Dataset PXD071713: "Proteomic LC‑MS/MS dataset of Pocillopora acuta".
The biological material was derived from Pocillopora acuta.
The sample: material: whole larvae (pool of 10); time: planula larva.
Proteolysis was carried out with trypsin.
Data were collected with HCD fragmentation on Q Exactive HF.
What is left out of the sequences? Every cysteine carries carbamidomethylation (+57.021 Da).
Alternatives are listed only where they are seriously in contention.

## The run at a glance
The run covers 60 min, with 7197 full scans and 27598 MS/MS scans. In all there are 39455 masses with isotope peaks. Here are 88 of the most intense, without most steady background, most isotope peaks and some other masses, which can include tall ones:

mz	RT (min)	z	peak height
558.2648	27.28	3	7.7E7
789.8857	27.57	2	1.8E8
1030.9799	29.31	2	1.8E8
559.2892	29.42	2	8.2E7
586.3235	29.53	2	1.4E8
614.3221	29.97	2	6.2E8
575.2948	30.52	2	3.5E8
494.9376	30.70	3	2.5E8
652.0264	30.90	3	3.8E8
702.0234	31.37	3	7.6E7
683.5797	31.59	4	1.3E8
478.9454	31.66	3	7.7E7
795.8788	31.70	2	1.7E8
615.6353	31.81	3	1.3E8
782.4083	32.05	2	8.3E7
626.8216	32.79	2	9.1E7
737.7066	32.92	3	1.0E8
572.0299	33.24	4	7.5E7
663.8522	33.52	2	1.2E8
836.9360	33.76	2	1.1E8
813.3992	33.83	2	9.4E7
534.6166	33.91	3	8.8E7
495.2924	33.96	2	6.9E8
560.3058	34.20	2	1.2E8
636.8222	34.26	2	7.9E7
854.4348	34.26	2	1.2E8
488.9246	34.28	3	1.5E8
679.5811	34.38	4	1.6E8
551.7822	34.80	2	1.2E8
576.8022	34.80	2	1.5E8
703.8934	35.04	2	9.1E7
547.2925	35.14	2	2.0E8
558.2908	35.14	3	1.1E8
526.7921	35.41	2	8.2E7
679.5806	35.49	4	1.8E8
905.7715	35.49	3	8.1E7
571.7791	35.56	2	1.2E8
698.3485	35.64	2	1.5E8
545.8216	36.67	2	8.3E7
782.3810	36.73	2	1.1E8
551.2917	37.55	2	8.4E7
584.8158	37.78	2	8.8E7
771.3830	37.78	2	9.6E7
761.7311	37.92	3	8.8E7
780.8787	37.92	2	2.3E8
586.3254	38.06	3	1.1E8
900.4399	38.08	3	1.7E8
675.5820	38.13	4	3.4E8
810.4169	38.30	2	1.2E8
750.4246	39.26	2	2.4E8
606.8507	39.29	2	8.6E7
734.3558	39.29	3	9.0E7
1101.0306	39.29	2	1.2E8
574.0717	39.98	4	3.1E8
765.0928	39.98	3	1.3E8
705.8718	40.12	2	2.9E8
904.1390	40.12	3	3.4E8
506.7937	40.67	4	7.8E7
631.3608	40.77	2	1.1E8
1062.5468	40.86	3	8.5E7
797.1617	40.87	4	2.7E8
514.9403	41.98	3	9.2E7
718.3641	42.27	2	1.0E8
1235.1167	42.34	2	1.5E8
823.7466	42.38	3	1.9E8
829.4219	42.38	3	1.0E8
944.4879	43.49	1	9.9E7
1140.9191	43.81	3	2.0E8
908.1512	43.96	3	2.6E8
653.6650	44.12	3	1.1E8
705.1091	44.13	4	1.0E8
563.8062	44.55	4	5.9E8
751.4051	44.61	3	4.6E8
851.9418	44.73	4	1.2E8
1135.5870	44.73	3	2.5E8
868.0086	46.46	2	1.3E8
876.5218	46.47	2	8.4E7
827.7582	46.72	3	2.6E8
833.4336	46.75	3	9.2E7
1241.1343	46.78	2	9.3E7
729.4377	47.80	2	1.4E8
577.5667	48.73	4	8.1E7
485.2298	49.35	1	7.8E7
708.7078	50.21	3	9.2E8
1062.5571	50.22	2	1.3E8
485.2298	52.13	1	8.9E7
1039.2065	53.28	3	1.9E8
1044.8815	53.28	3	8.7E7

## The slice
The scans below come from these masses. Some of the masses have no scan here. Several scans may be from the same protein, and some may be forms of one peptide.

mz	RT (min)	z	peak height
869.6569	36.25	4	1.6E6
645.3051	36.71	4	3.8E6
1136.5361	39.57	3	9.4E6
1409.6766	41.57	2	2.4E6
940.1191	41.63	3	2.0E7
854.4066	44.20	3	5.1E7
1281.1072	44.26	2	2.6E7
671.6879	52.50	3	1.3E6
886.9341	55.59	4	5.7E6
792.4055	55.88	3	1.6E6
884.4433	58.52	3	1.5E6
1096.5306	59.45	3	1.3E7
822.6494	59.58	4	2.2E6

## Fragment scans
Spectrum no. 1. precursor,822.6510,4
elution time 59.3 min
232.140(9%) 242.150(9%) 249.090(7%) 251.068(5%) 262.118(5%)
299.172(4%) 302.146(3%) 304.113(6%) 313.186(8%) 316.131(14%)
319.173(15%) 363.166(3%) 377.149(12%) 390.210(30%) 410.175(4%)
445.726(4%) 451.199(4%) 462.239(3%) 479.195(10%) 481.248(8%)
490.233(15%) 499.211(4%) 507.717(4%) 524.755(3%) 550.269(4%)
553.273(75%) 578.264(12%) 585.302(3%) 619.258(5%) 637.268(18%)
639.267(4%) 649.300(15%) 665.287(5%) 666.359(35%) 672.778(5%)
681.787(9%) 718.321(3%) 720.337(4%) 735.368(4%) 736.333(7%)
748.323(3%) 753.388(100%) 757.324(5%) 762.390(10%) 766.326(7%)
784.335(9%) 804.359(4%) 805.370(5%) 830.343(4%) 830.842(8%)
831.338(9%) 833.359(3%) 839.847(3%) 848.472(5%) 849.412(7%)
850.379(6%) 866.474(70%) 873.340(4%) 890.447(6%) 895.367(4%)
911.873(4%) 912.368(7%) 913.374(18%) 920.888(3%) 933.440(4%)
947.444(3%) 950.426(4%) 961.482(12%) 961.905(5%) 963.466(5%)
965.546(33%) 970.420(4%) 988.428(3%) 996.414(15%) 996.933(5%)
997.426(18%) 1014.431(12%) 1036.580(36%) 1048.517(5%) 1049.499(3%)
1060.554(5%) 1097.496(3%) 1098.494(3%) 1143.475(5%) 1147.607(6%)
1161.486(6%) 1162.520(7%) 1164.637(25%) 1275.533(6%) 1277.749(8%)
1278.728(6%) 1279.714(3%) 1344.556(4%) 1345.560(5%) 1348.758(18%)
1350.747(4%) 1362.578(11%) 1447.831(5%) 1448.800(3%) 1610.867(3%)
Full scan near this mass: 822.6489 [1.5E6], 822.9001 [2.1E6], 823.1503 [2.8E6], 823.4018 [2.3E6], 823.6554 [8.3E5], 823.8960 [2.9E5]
Proposed sequence: M[Dioxidation]TQIMFETFNSPAM[Oxidation]YVAIQAVLSLYASGR
Confidence: 60%
Also possible: MTQIM[Dioxidation]FETFNSPAM[Oxidation]YVAIQAVLSLYASGR 20%; anything else 20%
The site of the modification is ambiguous.
Protein: Actin, cytoplasmic (pdam_00019851, A0A3M6TK64, Pocillopora damicornis)
Marked peaks for the leading candidate: 753.388 y7, 553.273 y5, 866.474 y8, 1036.580 y10, 666.359 y6, 965.546 y9, 390.210 y4, 1164.637 y11, 637.268 b5, 997.426 b8-H2O+i, 913.374 b7, 1348.758 y13, 319.173 y3, 649.300 internal-PAM[Oxidation]YVA, 996.414 b8-H2O, 316.131 internal-PAM[Oxidation], 578.264 internal-PAM[Oxidation]YV, 1014.431 b8, 1362.578 b11, 479.195 internal-PAM[Oxidation]Y, 784.335 b6, 232.140 y2, 242.150 internal-QI, 313.186 internal-AIQ, 766.326 b6-H2O, 1161.486 b9, 1147.607 y11-NH3, 1275.533 b10, 1143.475 b9-H2O, 262.118 internal-FN, 1447.831 y14, 1345.560 b11-NH3, 848.472 y8-H2O, 619.258 b5-H2O, 895.367 b7-H2O, 410.175 internal-M[Oxidation]YV, 1344.556 b11-H2O, 299.172 internal-QAV, 363.166 internal-TFN, 302.146 y3-NH3

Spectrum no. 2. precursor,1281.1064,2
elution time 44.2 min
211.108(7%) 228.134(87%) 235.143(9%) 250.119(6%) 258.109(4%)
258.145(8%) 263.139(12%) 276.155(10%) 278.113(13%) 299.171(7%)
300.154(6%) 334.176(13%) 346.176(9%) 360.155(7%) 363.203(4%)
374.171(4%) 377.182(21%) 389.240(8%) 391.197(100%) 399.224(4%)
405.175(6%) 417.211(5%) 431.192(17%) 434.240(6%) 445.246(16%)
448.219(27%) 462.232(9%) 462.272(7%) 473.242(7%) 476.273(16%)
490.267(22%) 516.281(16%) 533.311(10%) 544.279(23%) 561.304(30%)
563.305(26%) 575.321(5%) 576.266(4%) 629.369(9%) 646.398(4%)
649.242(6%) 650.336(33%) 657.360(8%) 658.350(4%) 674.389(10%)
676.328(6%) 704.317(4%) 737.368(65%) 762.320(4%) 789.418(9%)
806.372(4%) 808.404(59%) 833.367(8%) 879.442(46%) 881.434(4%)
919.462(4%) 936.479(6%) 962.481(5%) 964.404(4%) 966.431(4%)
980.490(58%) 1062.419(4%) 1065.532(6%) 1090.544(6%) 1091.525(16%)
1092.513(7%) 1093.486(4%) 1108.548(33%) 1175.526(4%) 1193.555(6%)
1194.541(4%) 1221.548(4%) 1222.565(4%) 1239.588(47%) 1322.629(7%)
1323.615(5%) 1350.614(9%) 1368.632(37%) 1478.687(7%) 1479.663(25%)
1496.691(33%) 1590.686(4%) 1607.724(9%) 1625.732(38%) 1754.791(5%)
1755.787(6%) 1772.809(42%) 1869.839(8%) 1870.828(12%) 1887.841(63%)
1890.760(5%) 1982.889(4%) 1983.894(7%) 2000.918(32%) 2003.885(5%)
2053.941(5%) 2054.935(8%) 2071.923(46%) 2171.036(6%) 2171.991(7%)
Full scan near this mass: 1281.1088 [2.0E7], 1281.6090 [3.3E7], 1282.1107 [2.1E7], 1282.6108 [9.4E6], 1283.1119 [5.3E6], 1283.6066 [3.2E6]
Proposed sequence: LNYVALDFEQEMQTAASSSSLEK
Confidence: 99%
Protein: Actin, cytoplasmic (pdam_00019851, A0A3M6TK64, Pocillopora damicornis)
Marked peaks: 391.197 b3, 228.134 b2, 737.368 y7, 1887.841 y17, 808.404 y8, 980.490 y10, 1239.588 y12, 879.442 y9, 1772.809 y16, 1625.732 y15, 1368.632 y13, 1108.548 y11, 1496.691 y14, 650.336 y6, 2000.918 y18, 561.304 b5, 448.219 internal-NYVA, 563.305 y5, 1479.663 y14-NH3, 544.279 b5-NH3, 490.267 b4, 377.182 internal-NYV, 476.273 y4, 1091.525 y11-NH3, 334.176 internal-YVA, 278.113 internal-NY, 263.139 internal-YV, 533.311 a5, 276.155 y2, 674.389 b6, 789.418 b7, 1607.724 y15-H2O, 235.143 internal-YV-CO, 1350.614 y13-H2O, 258.145 y2-H2O, 657.360 b6-NH3, 2054.935 y19-NH3, 389.240 y3, 462.272 a4, 211.108 b2-NH3, 1478.687 y14-H2O, 473.242 b4-NH3, 1322.629 b11, 1983.894 y18-NH3, 405.175 internal-FEQ, 1755.787 y16-NH3, 1090.544 y11-H2O, 936.479 b8, 250.119 internal-NY-CO, 300.154 internal-ALD, 1065.532 b9, 2171.036 y20, 962.481 y10-H2O, 2053.941 y19-H2O, 1754.791 y16-H2O, 919.462 b8-NH3, 1222.565 y12-NH3, 258.109 internal-EQ, 363.203 a3, 1982.889 y18-H2O, 399.224 internal-VALD, 374.171 b3-NH3

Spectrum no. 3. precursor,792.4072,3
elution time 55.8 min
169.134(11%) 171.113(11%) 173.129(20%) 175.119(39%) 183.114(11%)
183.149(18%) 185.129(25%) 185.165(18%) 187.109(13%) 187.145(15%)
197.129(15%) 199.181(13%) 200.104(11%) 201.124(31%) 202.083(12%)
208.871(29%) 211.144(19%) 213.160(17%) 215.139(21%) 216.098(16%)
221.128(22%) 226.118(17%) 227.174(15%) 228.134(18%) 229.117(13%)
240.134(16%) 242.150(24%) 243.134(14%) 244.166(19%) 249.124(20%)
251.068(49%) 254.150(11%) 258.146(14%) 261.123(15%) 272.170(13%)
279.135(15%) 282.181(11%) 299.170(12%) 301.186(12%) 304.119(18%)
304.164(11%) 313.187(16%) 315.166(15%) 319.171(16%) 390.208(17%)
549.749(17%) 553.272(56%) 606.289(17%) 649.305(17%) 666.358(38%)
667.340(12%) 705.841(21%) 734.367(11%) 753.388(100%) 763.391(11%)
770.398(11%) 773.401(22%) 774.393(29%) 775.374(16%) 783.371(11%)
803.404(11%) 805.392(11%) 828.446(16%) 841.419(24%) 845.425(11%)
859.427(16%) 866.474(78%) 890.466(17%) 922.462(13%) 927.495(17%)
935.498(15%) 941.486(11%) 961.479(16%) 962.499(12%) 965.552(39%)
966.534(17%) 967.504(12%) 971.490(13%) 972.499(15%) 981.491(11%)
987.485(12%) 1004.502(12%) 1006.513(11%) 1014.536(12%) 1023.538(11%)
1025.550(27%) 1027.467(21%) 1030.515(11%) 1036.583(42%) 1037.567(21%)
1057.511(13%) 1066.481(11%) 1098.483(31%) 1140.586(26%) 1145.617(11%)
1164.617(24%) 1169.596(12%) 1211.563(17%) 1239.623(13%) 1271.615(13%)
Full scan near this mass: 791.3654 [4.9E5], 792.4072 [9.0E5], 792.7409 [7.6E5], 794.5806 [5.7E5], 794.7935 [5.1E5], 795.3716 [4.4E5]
Proposed sequence: TFNSPAM[Oxidation]YVAIQAVLSLYASGR
Confidence: 95%
Also possible: TFNSP[Oxidation]AMYVAIQAVLSLYASGR 5%
The site of the modification is ambiguous.
Protein: Actin, cytoplasmic (pdam_00019851, A0A3M6TK64, Pocillopora damicornis)
Marked peaks for the leading candidate: 753.388 y7, 866.474 y8, 553.272 y5, 1036.583 y10, 965.552 y9, 175.119 y1, 666.358 y6, 1098.483 b10, 1164.617 y11, 221.128 a2, 1027.467 b9, 249.124 b2, 390.208 y4, 1211.563 b11, 649.305 internal-PAM[Oxidation]YVA, 319.171 y3, 313.187 internal-AIQ, 216.098 internal-ASG, 299.170 internal-QAV

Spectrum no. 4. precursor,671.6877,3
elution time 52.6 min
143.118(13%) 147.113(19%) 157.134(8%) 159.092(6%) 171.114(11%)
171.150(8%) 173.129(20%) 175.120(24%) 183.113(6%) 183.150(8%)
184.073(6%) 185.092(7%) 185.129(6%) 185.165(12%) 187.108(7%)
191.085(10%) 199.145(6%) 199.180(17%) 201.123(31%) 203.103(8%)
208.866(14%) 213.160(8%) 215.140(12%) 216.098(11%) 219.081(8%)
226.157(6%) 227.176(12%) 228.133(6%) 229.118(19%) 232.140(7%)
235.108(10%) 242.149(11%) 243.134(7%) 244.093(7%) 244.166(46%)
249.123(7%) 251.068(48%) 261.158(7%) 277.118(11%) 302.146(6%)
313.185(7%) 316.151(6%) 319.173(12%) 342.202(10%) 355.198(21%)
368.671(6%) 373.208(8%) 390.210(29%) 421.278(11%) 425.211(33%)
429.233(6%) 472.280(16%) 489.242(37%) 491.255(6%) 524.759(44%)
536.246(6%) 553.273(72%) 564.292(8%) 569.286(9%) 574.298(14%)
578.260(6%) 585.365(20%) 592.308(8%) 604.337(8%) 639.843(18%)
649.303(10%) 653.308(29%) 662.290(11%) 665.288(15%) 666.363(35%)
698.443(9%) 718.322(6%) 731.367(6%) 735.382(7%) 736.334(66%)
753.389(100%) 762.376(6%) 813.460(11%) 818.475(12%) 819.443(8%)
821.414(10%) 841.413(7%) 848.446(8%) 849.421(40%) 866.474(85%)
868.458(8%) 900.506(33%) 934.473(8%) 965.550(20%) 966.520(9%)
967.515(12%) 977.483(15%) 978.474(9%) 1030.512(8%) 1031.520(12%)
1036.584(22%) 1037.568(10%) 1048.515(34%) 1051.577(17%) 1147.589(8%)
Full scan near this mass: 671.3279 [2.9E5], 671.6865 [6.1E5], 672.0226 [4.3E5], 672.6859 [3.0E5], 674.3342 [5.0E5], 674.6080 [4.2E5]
Relative to scan 3, the neutral mass is about 362.16 Da lighter. Shared peaks include scan 3's y3, y4, y5, y6, y7, y8, y9 and y10. Shifted by that mass: that scan's b10 to 736.334 (b7 here), b11 to 849.421 (b8 here).
Proposed sequence: SPAM[Oxidation]YVAIQAVLSLYASGR
Confidence: 95%
Protein: Actin, cytoplasmic (pdam_00019851, A0A3M6TK64, Pocillopora damicornis)
Marked peaks: 753.389 y7, 866.474 y8, 553.273 y5, 736.334 b7, 849.421 b8, 666.363 y6, 1048.515 b10, 201.123 internal-LS, 390.210 y4, 175.120 y1, 1036.584 y10, 965.550 y9, 173.129 internal-LS-CO, 977.483 b9, 143.118 internal-VA-CO, 319.173 y3, 185.165 internal-VL-CO, 242.149 internal-IQ, 216.098 internal-ASG, 171.114 internal-VA, 191.085 internal-AM[Oxidation]-CO, 235.108 internal-YA, 649.303 internal-PAM[Oxidation]YVA, 157.134 internal-AI-CO, 1147.589 b11, 1030.512 b10-H2O, 213.160 internal-VL, 219.081 internal-AM[Oxidation], 232.140 y2, 735.382 y7-H2O, 185.092 b2, 228.133 a3, 185.129 internal-AI, 183.113 internal-LS-H2O, 718.322 b7-H2O, 302.146 y3-NH3, 536.246 y5-NH3

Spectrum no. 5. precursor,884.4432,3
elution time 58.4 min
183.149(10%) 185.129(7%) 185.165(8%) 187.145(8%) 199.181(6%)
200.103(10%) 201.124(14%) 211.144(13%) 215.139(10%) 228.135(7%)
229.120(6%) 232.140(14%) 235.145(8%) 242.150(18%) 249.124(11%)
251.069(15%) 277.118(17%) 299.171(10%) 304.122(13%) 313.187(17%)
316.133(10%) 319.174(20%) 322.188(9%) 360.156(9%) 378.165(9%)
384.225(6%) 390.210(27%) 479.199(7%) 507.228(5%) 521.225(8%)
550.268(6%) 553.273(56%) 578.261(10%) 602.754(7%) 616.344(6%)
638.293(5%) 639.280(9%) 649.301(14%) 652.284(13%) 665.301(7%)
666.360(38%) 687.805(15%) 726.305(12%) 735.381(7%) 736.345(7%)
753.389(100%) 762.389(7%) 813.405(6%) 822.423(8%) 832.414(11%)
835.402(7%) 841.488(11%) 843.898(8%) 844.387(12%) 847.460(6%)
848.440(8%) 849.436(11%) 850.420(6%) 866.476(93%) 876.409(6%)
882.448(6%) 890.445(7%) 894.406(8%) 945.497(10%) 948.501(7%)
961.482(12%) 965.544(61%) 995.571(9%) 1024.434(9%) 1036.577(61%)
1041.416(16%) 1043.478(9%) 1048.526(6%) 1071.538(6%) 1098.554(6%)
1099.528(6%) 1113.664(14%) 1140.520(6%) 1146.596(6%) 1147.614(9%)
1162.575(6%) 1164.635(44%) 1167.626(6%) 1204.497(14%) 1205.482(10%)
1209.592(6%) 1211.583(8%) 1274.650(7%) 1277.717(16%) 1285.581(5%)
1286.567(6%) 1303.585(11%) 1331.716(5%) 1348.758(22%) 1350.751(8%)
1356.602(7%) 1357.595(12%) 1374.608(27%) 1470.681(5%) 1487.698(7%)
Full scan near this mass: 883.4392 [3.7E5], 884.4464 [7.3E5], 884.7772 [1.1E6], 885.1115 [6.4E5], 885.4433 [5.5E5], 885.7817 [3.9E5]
Relative to scan 3, this peptide measures about 276.11 Da heavier. Shared peaks include that scan's y4, y5, y6, y7, y8, y9, y10 and y11. Shifted by that mass: scan 3's b9 to 1303.585 (b11 here), b10 to 1374.608 (b12 here), b11 to 1487.698 (b13 here).
Proposed sequence: FETFNSPAM[Oxidation]YVAIQAVLSLYASGR
Confidence: 98%
Protein: Actin, cytoplasmic (pdam_00019851, A0A3M6TK64, Pocillopora damicornis)
Marked peaks: 753.389 y7, 866.476 y8, 1036.577 y10, 965.544 y9, 553.273 y5, 1164.635 y11, 666.360 y6, 1374.608 b12, 390.210 y4, 1348.758 y13, 319.174 y3, 242.150 internal-IQ, 277.118 b2, 313.187 internal-AIQ, 1277.717 y12, 1041.416 b9, 232.140 y2, 649.301 internal-PAM[Oxidation]YVA, 1204.497 b10, 201.124 internal-LS, 726.305 b6, 1357.595 b12-NH3, 1303.585 b11, 249.124 a2, 849.436 y8-NH3, 299.171 internal-QAV, 316.133 internal-PAM[Oxidation], 578.261 internal-PAM[Oxidation]YV, 200.103 internal-QA, 360.156 b3-H2O, 378.165 b3, 1147.614 y11-NH3, 639.280 b5, 894.406 b8, 735.381 y7-H2O, 1487.698 b13, 185.129 internal-AI, 1356.602 b12-H2O, 479.199 internal-PAM[Oxidation]Y, 948.501 y9-NH3, 384.225 internal-AIQA, 1470.681 b13-NH3, 507.228 b4-H2O, 1331.716 y13-NH3

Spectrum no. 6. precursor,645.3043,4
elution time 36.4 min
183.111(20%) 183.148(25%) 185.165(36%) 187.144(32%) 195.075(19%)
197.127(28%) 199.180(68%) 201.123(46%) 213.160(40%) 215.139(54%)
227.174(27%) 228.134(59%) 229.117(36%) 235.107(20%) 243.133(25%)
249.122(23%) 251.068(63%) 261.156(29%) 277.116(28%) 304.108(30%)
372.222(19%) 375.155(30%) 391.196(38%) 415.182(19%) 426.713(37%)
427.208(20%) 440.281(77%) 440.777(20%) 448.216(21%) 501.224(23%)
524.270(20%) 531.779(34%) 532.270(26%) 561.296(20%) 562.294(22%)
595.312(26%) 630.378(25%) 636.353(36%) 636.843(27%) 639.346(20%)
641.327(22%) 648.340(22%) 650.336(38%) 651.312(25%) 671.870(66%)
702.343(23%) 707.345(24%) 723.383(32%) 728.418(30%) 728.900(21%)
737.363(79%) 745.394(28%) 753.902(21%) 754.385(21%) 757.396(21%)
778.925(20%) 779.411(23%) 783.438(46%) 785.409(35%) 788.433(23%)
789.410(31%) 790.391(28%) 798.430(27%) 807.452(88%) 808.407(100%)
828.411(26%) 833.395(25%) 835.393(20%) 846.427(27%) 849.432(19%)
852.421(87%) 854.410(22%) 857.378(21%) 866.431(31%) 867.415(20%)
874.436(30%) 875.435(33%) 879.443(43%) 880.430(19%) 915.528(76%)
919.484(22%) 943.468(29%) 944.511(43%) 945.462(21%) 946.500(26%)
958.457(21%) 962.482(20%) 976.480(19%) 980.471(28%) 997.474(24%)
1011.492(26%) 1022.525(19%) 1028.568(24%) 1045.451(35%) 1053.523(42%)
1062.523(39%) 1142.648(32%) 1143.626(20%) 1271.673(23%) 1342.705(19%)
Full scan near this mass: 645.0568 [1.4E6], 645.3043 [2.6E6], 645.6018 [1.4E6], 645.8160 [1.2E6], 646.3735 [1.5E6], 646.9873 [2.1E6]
Proposed sequence: LNYVALDFEQEM[Oxidation]QTAASSSSLEK as its M+1 isotope
Confidence: 75%
Also possible: LNYVALDFEQ[Deamidated]EM[Oxidation]QTAASSSSLEK 10%; LNYVALDFEQEM[Oxidation]Q[Deamidated]TAASSSSLEK 5%
Either deamidation, or the instrument picked a heavier isotope.
Protein: Actin, cytoplasmic (pdam_00019851, A0A3M6TK64, Pocillopora damicornis)
Marked peaks for the leading candidate: 808.407 y8, 737.363 y7, 228.134 b2, 879.443 y9, 391.196 b3, 650.336 y6, 789.410 b7, 980.471 y10, 790.391 y8-H2O, 561.296 b5, 962.482 y10-H2O

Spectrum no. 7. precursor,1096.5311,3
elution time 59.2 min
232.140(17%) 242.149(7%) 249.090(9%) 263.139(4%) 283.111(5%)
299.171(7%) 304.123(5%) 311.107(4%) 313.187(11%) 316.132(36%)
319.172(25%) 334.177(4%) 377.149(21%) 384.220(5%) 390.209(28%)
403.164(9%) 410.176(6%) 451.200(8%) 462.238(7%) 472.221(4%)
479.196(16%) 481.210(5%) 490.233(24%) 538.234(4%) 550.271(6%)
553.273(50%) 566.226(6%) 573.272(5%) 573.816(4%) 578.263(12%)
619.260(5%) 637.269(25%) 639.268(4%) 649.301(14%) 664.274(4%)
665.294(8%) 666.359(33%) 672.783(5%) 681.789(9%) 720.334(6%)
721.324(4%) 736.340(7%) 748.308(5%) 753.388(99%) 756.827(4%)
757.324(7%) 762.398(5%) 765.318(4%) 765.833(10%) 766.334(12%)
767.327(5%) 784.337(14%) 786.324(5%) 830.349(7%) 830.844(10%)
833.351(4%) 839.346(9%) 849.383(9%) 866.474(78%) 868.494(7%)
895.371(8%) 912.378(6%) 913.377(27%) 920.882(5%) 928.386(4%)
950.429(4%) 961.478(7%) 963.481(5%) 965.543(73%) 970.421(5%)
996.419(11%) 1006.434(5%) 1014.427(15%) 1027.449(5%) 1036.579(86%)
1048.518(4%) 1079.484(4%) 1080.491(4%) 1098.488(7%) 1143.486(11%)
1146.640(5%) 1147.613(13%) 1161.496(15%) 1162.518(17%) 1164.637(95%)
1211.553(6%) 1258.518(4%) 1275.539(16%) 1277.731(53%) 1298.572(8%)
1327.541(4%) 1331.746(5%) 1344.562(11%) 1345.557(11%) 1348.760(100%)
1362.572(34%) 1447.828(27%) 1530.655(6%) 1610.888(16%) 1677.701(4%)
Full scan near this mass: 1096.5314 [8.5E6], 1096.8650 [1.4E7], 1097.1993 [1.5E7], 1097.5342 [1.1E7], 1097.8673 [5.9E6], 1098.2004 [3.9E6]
Compared with scan 5, the neutral mass is about 636.26 Da heavier. The peaks in common include that scan's y6, y7, y8, y9, y10, y11, y12 and y13. Moved by the same mass: that scan's b2 to 913.377 (b7 here), b3 to 1014.427 (b8 here), b5 to 1275.539 (b10 here), b6 to 1362.572 (b11 here), b8 to 1530.655 (b13 here).
Proposed sequence: M[Dioxidation]TQIMFETFNSPAM[Oxidation]YVAIQAVLSLYASGR
Confidence: 70%
Also possible: MTQIM[Dioxidation]FETFNSPAM[Oxidation]YVAIQAVLSLYASGR 15%
The site of the modification is ambiguous.
Protein: Actin, cytoplasmic (pdam_00019851, A0A3M6TK64, Pocillopora damicornis)
Marked peaks for the leading candidate: 1348.760 y13, 753.388 y7, 1164.637 y11, 1036.579 y10, 866.474 y8, 965.543 y9, 1277.731 y12, 553.273 y5, 316.132 internal-PAM[Oxidation], 1362.572 b11, 666.359 y6, 390.209 y4, 1447.828 y14, 913.377 b7, 319.172 y3, 637.269 b5, 232.140 y2, 1610.888 y15, 479.196 internal-PAM[Oxidation]Y, 1275.539 b10, 1161.496 b9, 1014.427 b8, 649.301 internal-PAM[Oxidation]YVA, 784.337 b6, 1147.613 y11-NH3, 578.263 internal-PAM[Oxidation]YV, 1345.557 b11-H2O+i, 1344.562 b11-H2O, 1143.486 b9-H2O, 313.187 internal-AIQ, 996.419 b8-H2O, 403.164 internal-SPAM[Oxidation], 895.371 b7-H2O, 242.149 internal-QI, 299.171 internal-QAV, 410.176 internal-M[Oxidation]YV, 1530.655 b13, 481.210 internal-AM[Oxidation]YV, 619.260 b5-H2O, 283.111 internal-M[Oxidation]Y-CO, 311.107 internal-M[Oxidation]Y, 1677.701 b14, 1258.518 b10-NH3, 263.139 internal-YV, 573.816 y11-H2O^2, 334.177 internal-YVA

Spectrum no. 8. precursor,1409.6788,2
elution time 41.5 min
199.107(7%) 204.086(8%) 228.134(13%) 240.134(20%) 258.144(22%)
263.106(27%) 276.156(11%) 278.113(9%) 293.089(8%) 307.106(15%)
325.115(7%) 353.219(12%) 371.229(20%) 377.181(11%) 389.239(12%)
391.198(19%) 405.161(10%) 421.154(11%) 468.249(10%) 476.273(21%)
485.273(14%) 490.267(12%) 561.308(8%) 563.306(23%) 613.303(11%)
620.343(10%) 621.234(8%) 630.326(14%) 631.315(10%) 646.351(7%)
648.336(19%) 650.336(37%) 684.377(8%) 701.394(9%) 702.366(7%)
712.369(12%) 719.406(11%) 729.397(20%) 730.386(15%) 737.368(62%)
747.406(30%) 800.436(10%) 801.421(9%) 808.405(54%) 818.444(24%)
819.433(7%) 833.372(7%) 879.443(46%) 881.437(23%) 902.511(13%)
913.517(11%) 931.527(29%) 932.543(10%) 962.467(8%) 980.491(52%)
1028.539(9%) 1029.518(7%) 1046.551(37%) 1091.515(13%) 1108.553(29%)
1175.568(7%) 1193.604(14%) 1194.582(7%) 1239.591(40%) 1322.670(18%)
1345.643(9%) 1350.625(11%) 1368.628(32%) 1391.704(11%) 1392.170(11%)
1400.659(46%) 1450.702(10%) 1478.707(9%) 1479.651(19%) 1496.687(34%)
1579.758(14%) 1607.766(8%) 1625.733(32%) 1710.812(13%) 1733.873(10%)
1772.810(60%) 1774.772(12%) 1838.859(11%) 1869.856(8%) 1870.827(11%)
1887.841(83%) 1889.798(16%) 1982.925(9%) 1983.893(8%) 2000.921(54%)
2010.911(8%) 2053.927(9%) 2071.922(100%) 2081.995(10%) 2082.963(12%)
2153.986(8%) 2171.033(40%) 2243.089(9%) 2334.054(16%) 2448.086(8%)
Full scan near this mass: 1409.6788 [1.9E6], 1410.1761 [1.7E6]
Against scan 2, the neutral mass is about 257.14 Da heavier. Shared peaks include scan 2's y12, y13, y14, y15, y16, y17, y18 and y20. Moved by the same mass: that scan's b2 to 485.273 (b4 here), b3 to 648.336 (b5 here), b4 to 747.406 (b6 here), b5 to 818.444 (b7 here), b6 to 931.527 (b8 here).
Proposed sequence: EKLNYVALDFEQEMQTAASSSSLEK
Confidence: 99%
Protein: Actin, cytoplasmic (pdam_00019851, A0A3M6TK64, Pocillopora damicornis)
Marked peaks: 2071.922 y19, 1887.841 y17, 737.368 y7, 1772.810 y16, 808.405 y8, 2000.921 y18, 980.491 y10, 1400.659 parent-H2O^2, 879.443 y9, 2171.033 y20, 1239.591 y12, 1046.551 b9, 650.336 y6, 1496.687 y14, 1625.733 y15, 1368.628 y13, 747.406 b6, 1108.553 y11, 931.527 b8, 818.444 b7, 563.306 y5, 258.144 b2, 476.273 y4, 240.134 b2-H2O, 371.229 b3, 729.397 b6-H2O, 648.336 b5, 391.198 internal-LNY, 1479.651 y14-NH3, 1322.670 b11, 2334.054 y21, 730.386 b6-NH3, 630.326 b5-H2O, 1193.604 b10, 1579.758 b13, 485.273 b4, 1710.812 b14, 228.134 internal-LN, 1091.515 y11-NH3, 389.239 y3, 490.267 internal-LNYV, 353.219 b3-H2O, 276.156 y2, 1350.625 y13-H2O, 719.406 a6, 377.181 internal-NYV, 1870.827 y17-NH3, 1838.859 b15, 913.517 b8-H2O, 1450.702 b12, 800.436 b7-H2O, 631.315 b5-NH3, 468.249 b4-NH3, 620.343 a5, 2081.995 b18, 2053.927 y19-H2O, 1028.539 b9-H2O, 801.421 b7-NH3, 278.113 internal-NY, 1478.707 y14-H2O, 1982.925 y18-H2O, 2448.086 y22, 1983.893 y18-NH3, 962.467 y10-H2O, 2153.986 y20-NH3, 1029.518 b9-NH3

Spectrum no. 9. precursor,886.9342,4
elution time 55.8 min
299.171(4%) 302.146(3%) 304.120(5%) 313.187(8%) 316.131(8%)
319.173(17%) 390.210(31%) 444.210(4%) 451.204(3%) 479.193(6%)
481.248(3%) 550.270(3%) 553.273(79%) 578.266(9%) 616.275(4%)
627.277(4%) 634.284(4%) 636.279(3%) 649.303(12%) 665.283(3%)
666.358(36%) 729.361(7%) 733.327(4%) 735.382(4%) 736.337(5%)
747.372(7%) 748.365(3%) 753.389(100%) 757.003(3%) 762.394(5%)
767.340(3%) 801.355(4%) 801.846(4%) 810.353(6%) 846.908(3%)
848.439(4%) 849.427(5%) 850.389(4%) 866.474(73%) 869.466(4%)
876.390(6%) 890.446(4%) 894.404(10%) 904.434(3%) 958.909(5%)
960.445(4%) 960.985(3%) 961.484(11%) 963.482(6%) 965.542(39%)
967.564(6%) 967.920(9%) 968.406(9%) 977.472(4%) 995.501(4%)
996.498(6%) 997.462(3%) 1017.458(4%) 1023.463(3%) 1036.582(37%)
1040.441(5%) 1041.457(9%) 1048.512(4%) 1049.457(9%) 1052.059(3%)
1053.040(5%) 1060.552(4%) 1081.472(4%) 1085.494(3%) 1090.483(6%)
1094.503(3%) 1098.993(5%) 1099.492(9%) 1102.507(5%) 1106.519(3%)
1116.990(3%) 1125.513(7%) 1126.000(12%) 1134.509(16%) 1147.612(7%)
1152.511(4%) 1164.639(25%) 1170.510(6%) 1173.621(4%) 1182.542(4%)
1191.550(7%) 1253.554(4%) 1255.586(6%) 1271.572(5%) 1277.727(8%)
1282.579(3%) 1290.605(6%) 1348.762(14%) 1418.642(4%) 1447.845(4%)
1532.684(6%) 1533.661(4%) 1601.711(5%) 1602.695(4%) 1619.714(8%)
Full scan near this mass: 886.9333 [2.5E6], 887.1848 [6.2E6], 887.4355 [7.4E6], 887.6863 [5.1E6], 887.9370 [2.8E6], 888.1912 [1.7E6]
Against scan 5, the neutral mass is about 893.40 Da heavier. Shared peaks include scan 5's y6, y7, y8, y9, y10, y11, y12 and y13. Shifted by that mass: scan 5's b2 to 1170.510 (b9 here), b3 to 1271.572 (b10 here), b5 to 1532.684 (b12 here), b6 to 1619.714 (b13 here).
Proposed sequence: EKM[Dioxidation]TQIMFETFNSPAM[Oxidation]YVAIQAVLSLYASGR
Confidence: 50%
Also possible: EKMTQIM[Dioxidation]FETFNSPAM[Oxidation]YVAIQAVLSLYASGR 35%; anything else 15%
The site of the modification is ambiguous.
Protein: Actin, cytoplasmic (pdam_00019851, A0A3M6TK64, Pocillopora damicornis)
Marked peaks for the leading candidate: 753.389 y7, 553.273 y5, 866.474 y8, 965.542 y9, 1036.582 y10, 666.358 y6, 390.210 y4, 1164.639 y11, 319.173 y3, 1134.509 b19^2, 1348.762 y13, 649.303 internal-PAM[Oxidation]YVA, 1126.000 b19-NH3^2, 894.404 b7, 578.266 internal-PAM[Oxidation]YV, 1099.492 b18^2+i, 967.920 b16^2, 1049.457 b17^2, 316.131 internal-PAM[Oxidation], 1619.714 b13, 1277.727 y12, 313.187 internal-AIQ, 1125.513 b19-H2O^2, 1147.612 y11-NH3, 876.390 b7-H2O, 1170.510 b9, 479.193 internal-PAM[Oxidation]Y, 810.353 b13^2, 1532.684 b12, 1090.483 b18-NH3^2, 1290.605 b22^2, 1271.572 b10, 1098.993 b18^2, 958.909 b16-H2O^2, 1040.441 b17-H2O^2, 1601.711 b13-H2O, 1418.642 b11, 1602.695 b13-NH3, 801.355 b13-H2O^2, 1253.554 b10-H2O, 1447.845 y14, 627.277 b10-H2O^2, 1152.511 b9-H2O, 801.846 b13-NH3^2, 735.382 y7-H2O, 299.171 internal-QAV, 1182.542 b20-NH3^2, 1023.463 b8-H2O, 302.146 y3-NH3, 636.279 b10^2

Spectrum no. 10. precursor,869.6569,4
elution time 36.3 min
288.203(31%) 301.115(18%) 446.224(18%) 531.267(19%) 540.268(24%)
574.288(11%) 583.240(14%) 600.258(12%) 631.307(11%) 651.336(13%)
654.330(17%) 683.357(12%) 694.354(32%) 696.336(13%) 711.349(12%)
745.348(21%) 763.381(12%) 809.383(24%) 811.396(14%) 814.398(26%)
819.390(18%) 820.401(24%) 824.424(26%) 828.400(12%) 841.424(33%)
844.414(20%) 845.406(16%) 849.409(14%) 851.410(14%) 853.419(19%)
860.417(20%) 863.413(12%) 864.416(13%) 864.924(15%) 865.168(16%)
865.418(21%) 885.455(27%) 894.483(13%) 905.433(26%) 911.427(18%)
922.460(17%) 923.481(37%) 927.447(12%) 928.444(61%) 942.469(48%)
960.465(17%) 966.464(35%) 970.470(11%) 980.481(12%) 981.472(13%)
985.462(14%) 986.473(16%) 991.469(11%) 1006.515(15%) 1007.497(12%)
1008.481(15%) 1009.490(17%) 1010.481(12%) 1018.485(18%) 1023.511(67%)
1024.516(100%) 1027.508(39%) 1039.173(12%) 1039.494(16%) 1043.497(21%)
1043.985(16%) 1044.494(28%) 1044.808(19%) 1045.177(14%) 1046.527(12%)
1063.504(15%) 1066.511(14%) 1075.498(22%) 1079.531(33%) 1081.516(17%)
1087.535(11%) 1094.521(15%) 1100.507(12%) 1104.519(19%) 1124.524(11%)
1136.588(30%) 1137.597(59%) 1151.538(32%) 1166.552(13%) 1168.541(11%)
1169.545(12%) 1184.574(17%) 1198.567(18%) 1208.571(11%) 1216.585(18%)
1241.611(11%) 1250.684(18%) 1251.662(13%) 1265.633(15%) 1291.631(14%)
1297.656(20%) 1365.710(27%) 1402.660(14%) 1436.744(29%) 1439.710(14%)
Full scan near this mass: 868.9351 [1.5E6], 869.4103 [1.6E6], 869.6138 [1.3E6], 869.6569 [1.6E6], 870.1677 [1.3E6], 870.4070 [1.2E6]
Proposed sequence: YP[Oxidation]IEHGIVTNWDDM[Oxidation]EKIWHHTFYNELR
Confidence: 25%
Also possible: YPIEH[Oxidation]GIVTNWDDM[Oxidation]EKIWHHTFYNELR 10%; anything else 65%
The site of the modification is ambiguous.
Protein: Actin, cytoplasmic (pdam_00019851, A0A3M6TK64, Pocillopora damicornis), if the peptide is right
Marked peaks for the leading candidate: 942.469 y7, 841.424 y6, 1079.531 y8, 694.354 y5, 288.203 y2, 540.268 y8^2, 1075.498 y16^2, 865.418 parent-NH3^4, 1043.497 y16-CH4SO^2, 531.267 y8-H2O^2, 1216.585 y9, 1198.567 y9-H2O, 960.465 y14^2, 986.473 y23^3, 865.168 parent-H2O^4, 845.406 b20^3, 1402.660 y10, 1168.541 y17^2

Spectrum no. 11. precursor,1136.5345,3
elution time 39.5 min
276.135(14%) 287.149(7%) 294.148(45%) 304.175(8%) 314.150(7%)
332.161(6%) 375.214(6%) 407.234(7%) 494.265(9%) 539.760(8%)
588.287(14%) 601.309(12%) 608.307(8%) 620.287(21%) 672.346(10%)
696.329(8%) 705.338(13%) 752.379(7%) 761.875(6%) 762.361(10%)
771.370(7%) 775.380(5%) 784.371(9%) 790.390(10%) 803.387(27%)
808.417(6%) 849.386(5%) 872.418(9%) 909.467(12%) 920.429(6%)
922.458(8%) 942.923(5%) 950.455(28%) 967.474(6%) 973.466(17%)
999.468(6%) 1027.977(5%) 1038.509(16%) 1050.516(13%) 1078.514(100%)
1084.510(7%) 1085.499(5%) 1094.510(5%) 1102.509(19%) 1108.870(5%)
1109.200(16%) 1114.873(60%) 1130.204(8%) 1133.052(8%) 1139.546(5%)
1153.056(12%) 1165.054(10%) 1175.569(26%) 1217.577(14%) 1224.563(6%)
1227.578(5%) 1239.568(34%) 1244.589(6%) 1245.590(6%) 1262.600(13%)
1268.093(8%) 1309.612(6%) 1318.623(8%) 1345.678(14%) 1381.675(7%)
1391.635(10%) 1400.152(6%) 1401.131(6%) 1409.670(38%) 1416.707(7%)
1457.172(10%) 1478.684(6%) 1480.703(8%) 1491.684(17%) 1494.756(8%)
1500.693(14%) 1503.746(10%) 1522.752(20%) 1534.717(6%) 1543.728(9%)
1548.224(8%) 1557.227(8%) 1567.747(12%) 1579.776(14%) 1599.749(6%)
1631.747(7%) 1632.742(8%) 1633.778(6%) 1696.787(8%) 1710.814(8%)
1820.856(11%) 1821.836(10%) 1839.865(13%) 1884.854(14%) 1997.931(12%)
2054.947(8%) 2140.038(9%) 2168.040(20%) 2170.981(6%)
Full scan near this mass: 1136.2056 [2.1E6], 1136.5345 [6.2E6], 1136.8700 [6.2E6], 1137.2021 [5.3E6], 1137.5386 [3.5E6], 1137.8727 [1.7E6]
Proposed sequence: FRAPEAMFQPSFLGMESAGIHETTYNSIM[Oxidation]K as its M+1 isotope
Confidence: 99%
Protein: Actin, cytoplasmic (pdam_00019851, A0A3M6TK64, Pocillopora damicornis)
Marked peaks: 1078.514 b9, 1114.873 parent-CH4SO^3, 294.148 y2, 1409.670 b12, 1239.568 y10, 950.455 b8, 803.387 b7, 1175.569 b10, 620.287 y10^2, 2168.040 b20, 1522.752 b13, 1102.509 y9, 973.466 y8, 1491.684 b27-H2O^2, 1038.509 y9-CH4SO, 1345.678 y12-CH4SO, 1579.776 b14, 1500.693 b27^2, 588.287 b10^2, 1884.854 y17, 276.135 y2-H2O, 1217.577 b22^2, 1050.516 a9, 705.338 b12^2, 1262.600 b11, 1839.865 b16, 909.467 y8-CH4SO, 1997.931 b18, 1153.056 b21^2, 601.309 b5, 1567.747 y14, 1820.856 y17-CH4SO, 1503.746 y14-CH4SO, 790.390 b14^2, 1457.172 b26^2, 672.346 b6, 1165.054 y21^2, 1821.836 b16-H2O, 784.371 y14^2, 494.265 y4, 872.418 y7, 2140.038 a20, 696.329 b12-H2O^2, 1557.227 b28^2, 1318.623 b24^2, 1548.224 b28-H2O^2, 608.307 y5, 304.175 b2, 1710.814 b15, 2054.947 b19, 1696.787 y15, 1130.204 parent-H2O^3, 1480.703 y13, 922.458 a8, 539.760 b9^2, 1133.052 y21-CH4SO^2, 1268.093 b23^2, 1494.756 a13, 1381.675 a12, 314.150 internal-PSF-H2O, 771.370 y6, 1416.707 y13-CH4SO, 287.149 b2-NH3, 1084.510 b20^2, 752.379 y14-CH4SO^2, 407.234 y3, 1400.152 b25^2, 1309.612 b24-H2O^2, 375.214 b3, 1245.590 b11-H2O+i, 332.161 internal-PSF, 999.468 b18^2, 761.875 b13^2, 808.417 y7-CH4SO, 920.429 b16^2, 1244.589 b11-H2O, 942.923 y17^2, 1027.977 b19^2

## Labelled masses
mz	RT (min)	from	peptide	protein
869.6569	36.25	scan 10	YP[Oxidation]IEHGIVTNWDDM[Oxidation]EKIWHHTFYNELR (only a guess)	Actin, cytoplasmic (A0A3M6TK64), if the peptide is right
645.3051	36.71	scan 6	LNYVALDFEQEM[Oxidation]QTAASSSSLEK as its M+1 isotope (uncertain)	Actin, cytoplasmic (A0A3M6TK64)
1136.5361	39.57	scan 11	FRAPEAMFQPSFLGMESAGIHETTYNSIM[Oxidation]K as its M+1 isotope	Actin, cytoplasmic (A0A3M6TK64)
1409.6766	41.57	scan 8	EKLNYVALDFEQEMQTAASSSSLEK	Actin, cytoplasmic (A0A3M6TK64)
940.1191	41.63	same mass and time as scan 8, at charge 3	EKLNYVALDFEQEMQTAASSSSLEK	Actin, cytoplasmic (A0A3M6TK64)
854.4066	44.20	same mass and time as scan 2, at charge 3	LNYVALDFEQEMQTAASSSSLEK	Actin, cytoplasmic (A0A3M6TK64)
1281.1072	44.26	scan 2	LNYVALDFEQEMQTAASSSSLEK	Actin, cytoplasmic (A0A3M6TK64)
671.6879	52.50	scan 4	SPAM[Oxidation]YVAIQAVLSLYASGR	Actin, cytoplasmic (A0A3M6TK64)
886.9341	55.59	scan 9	EKM[Dioxidation]TQIMFETFNSPAM[Oxidation]YVAIQAVLSLYASGR (site uncertain)	Actin, cytoplasmic (A0A3M6TK64)
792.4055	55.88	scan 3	TFNSPAM[Oxidation]YVAIQAVLSLYASGR (site uncertain)	Actin, cytoplasmic (A0A3M6TK64)
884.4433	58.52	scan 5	FETFNSPAM[Oxidation]YVAIQAVLSLYASGR	Actin, cytoplasmic (A0A3M6TK64)
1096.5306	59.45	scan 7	M[Dioxidation]TQIMFETFNSPAM[Oxidation]YVAIQAVLSLYASGR (site uncertain)	Actin, cytoplasmic (A0A3M6TK64)
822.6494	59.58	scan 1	M[Dioxidation]TQIMFETFNSPAM[Oxidation]YVAIQAVLSLYASGR (site uncertain)	Actin, cytoplasmic (A0A3M6TK64)

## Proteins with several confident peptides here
- Scans 1, 2, 3, 4, 5, 6, 7, 8, 9 and 11: 8 peptides of Actin, cytoplasmic (pdam_00019851, A0A3M6TK64, Pocillopora damicornis). These scans cover residues 118-148, 215-239 and 256-285 of its 376 residues. Scan 10 may belong here too.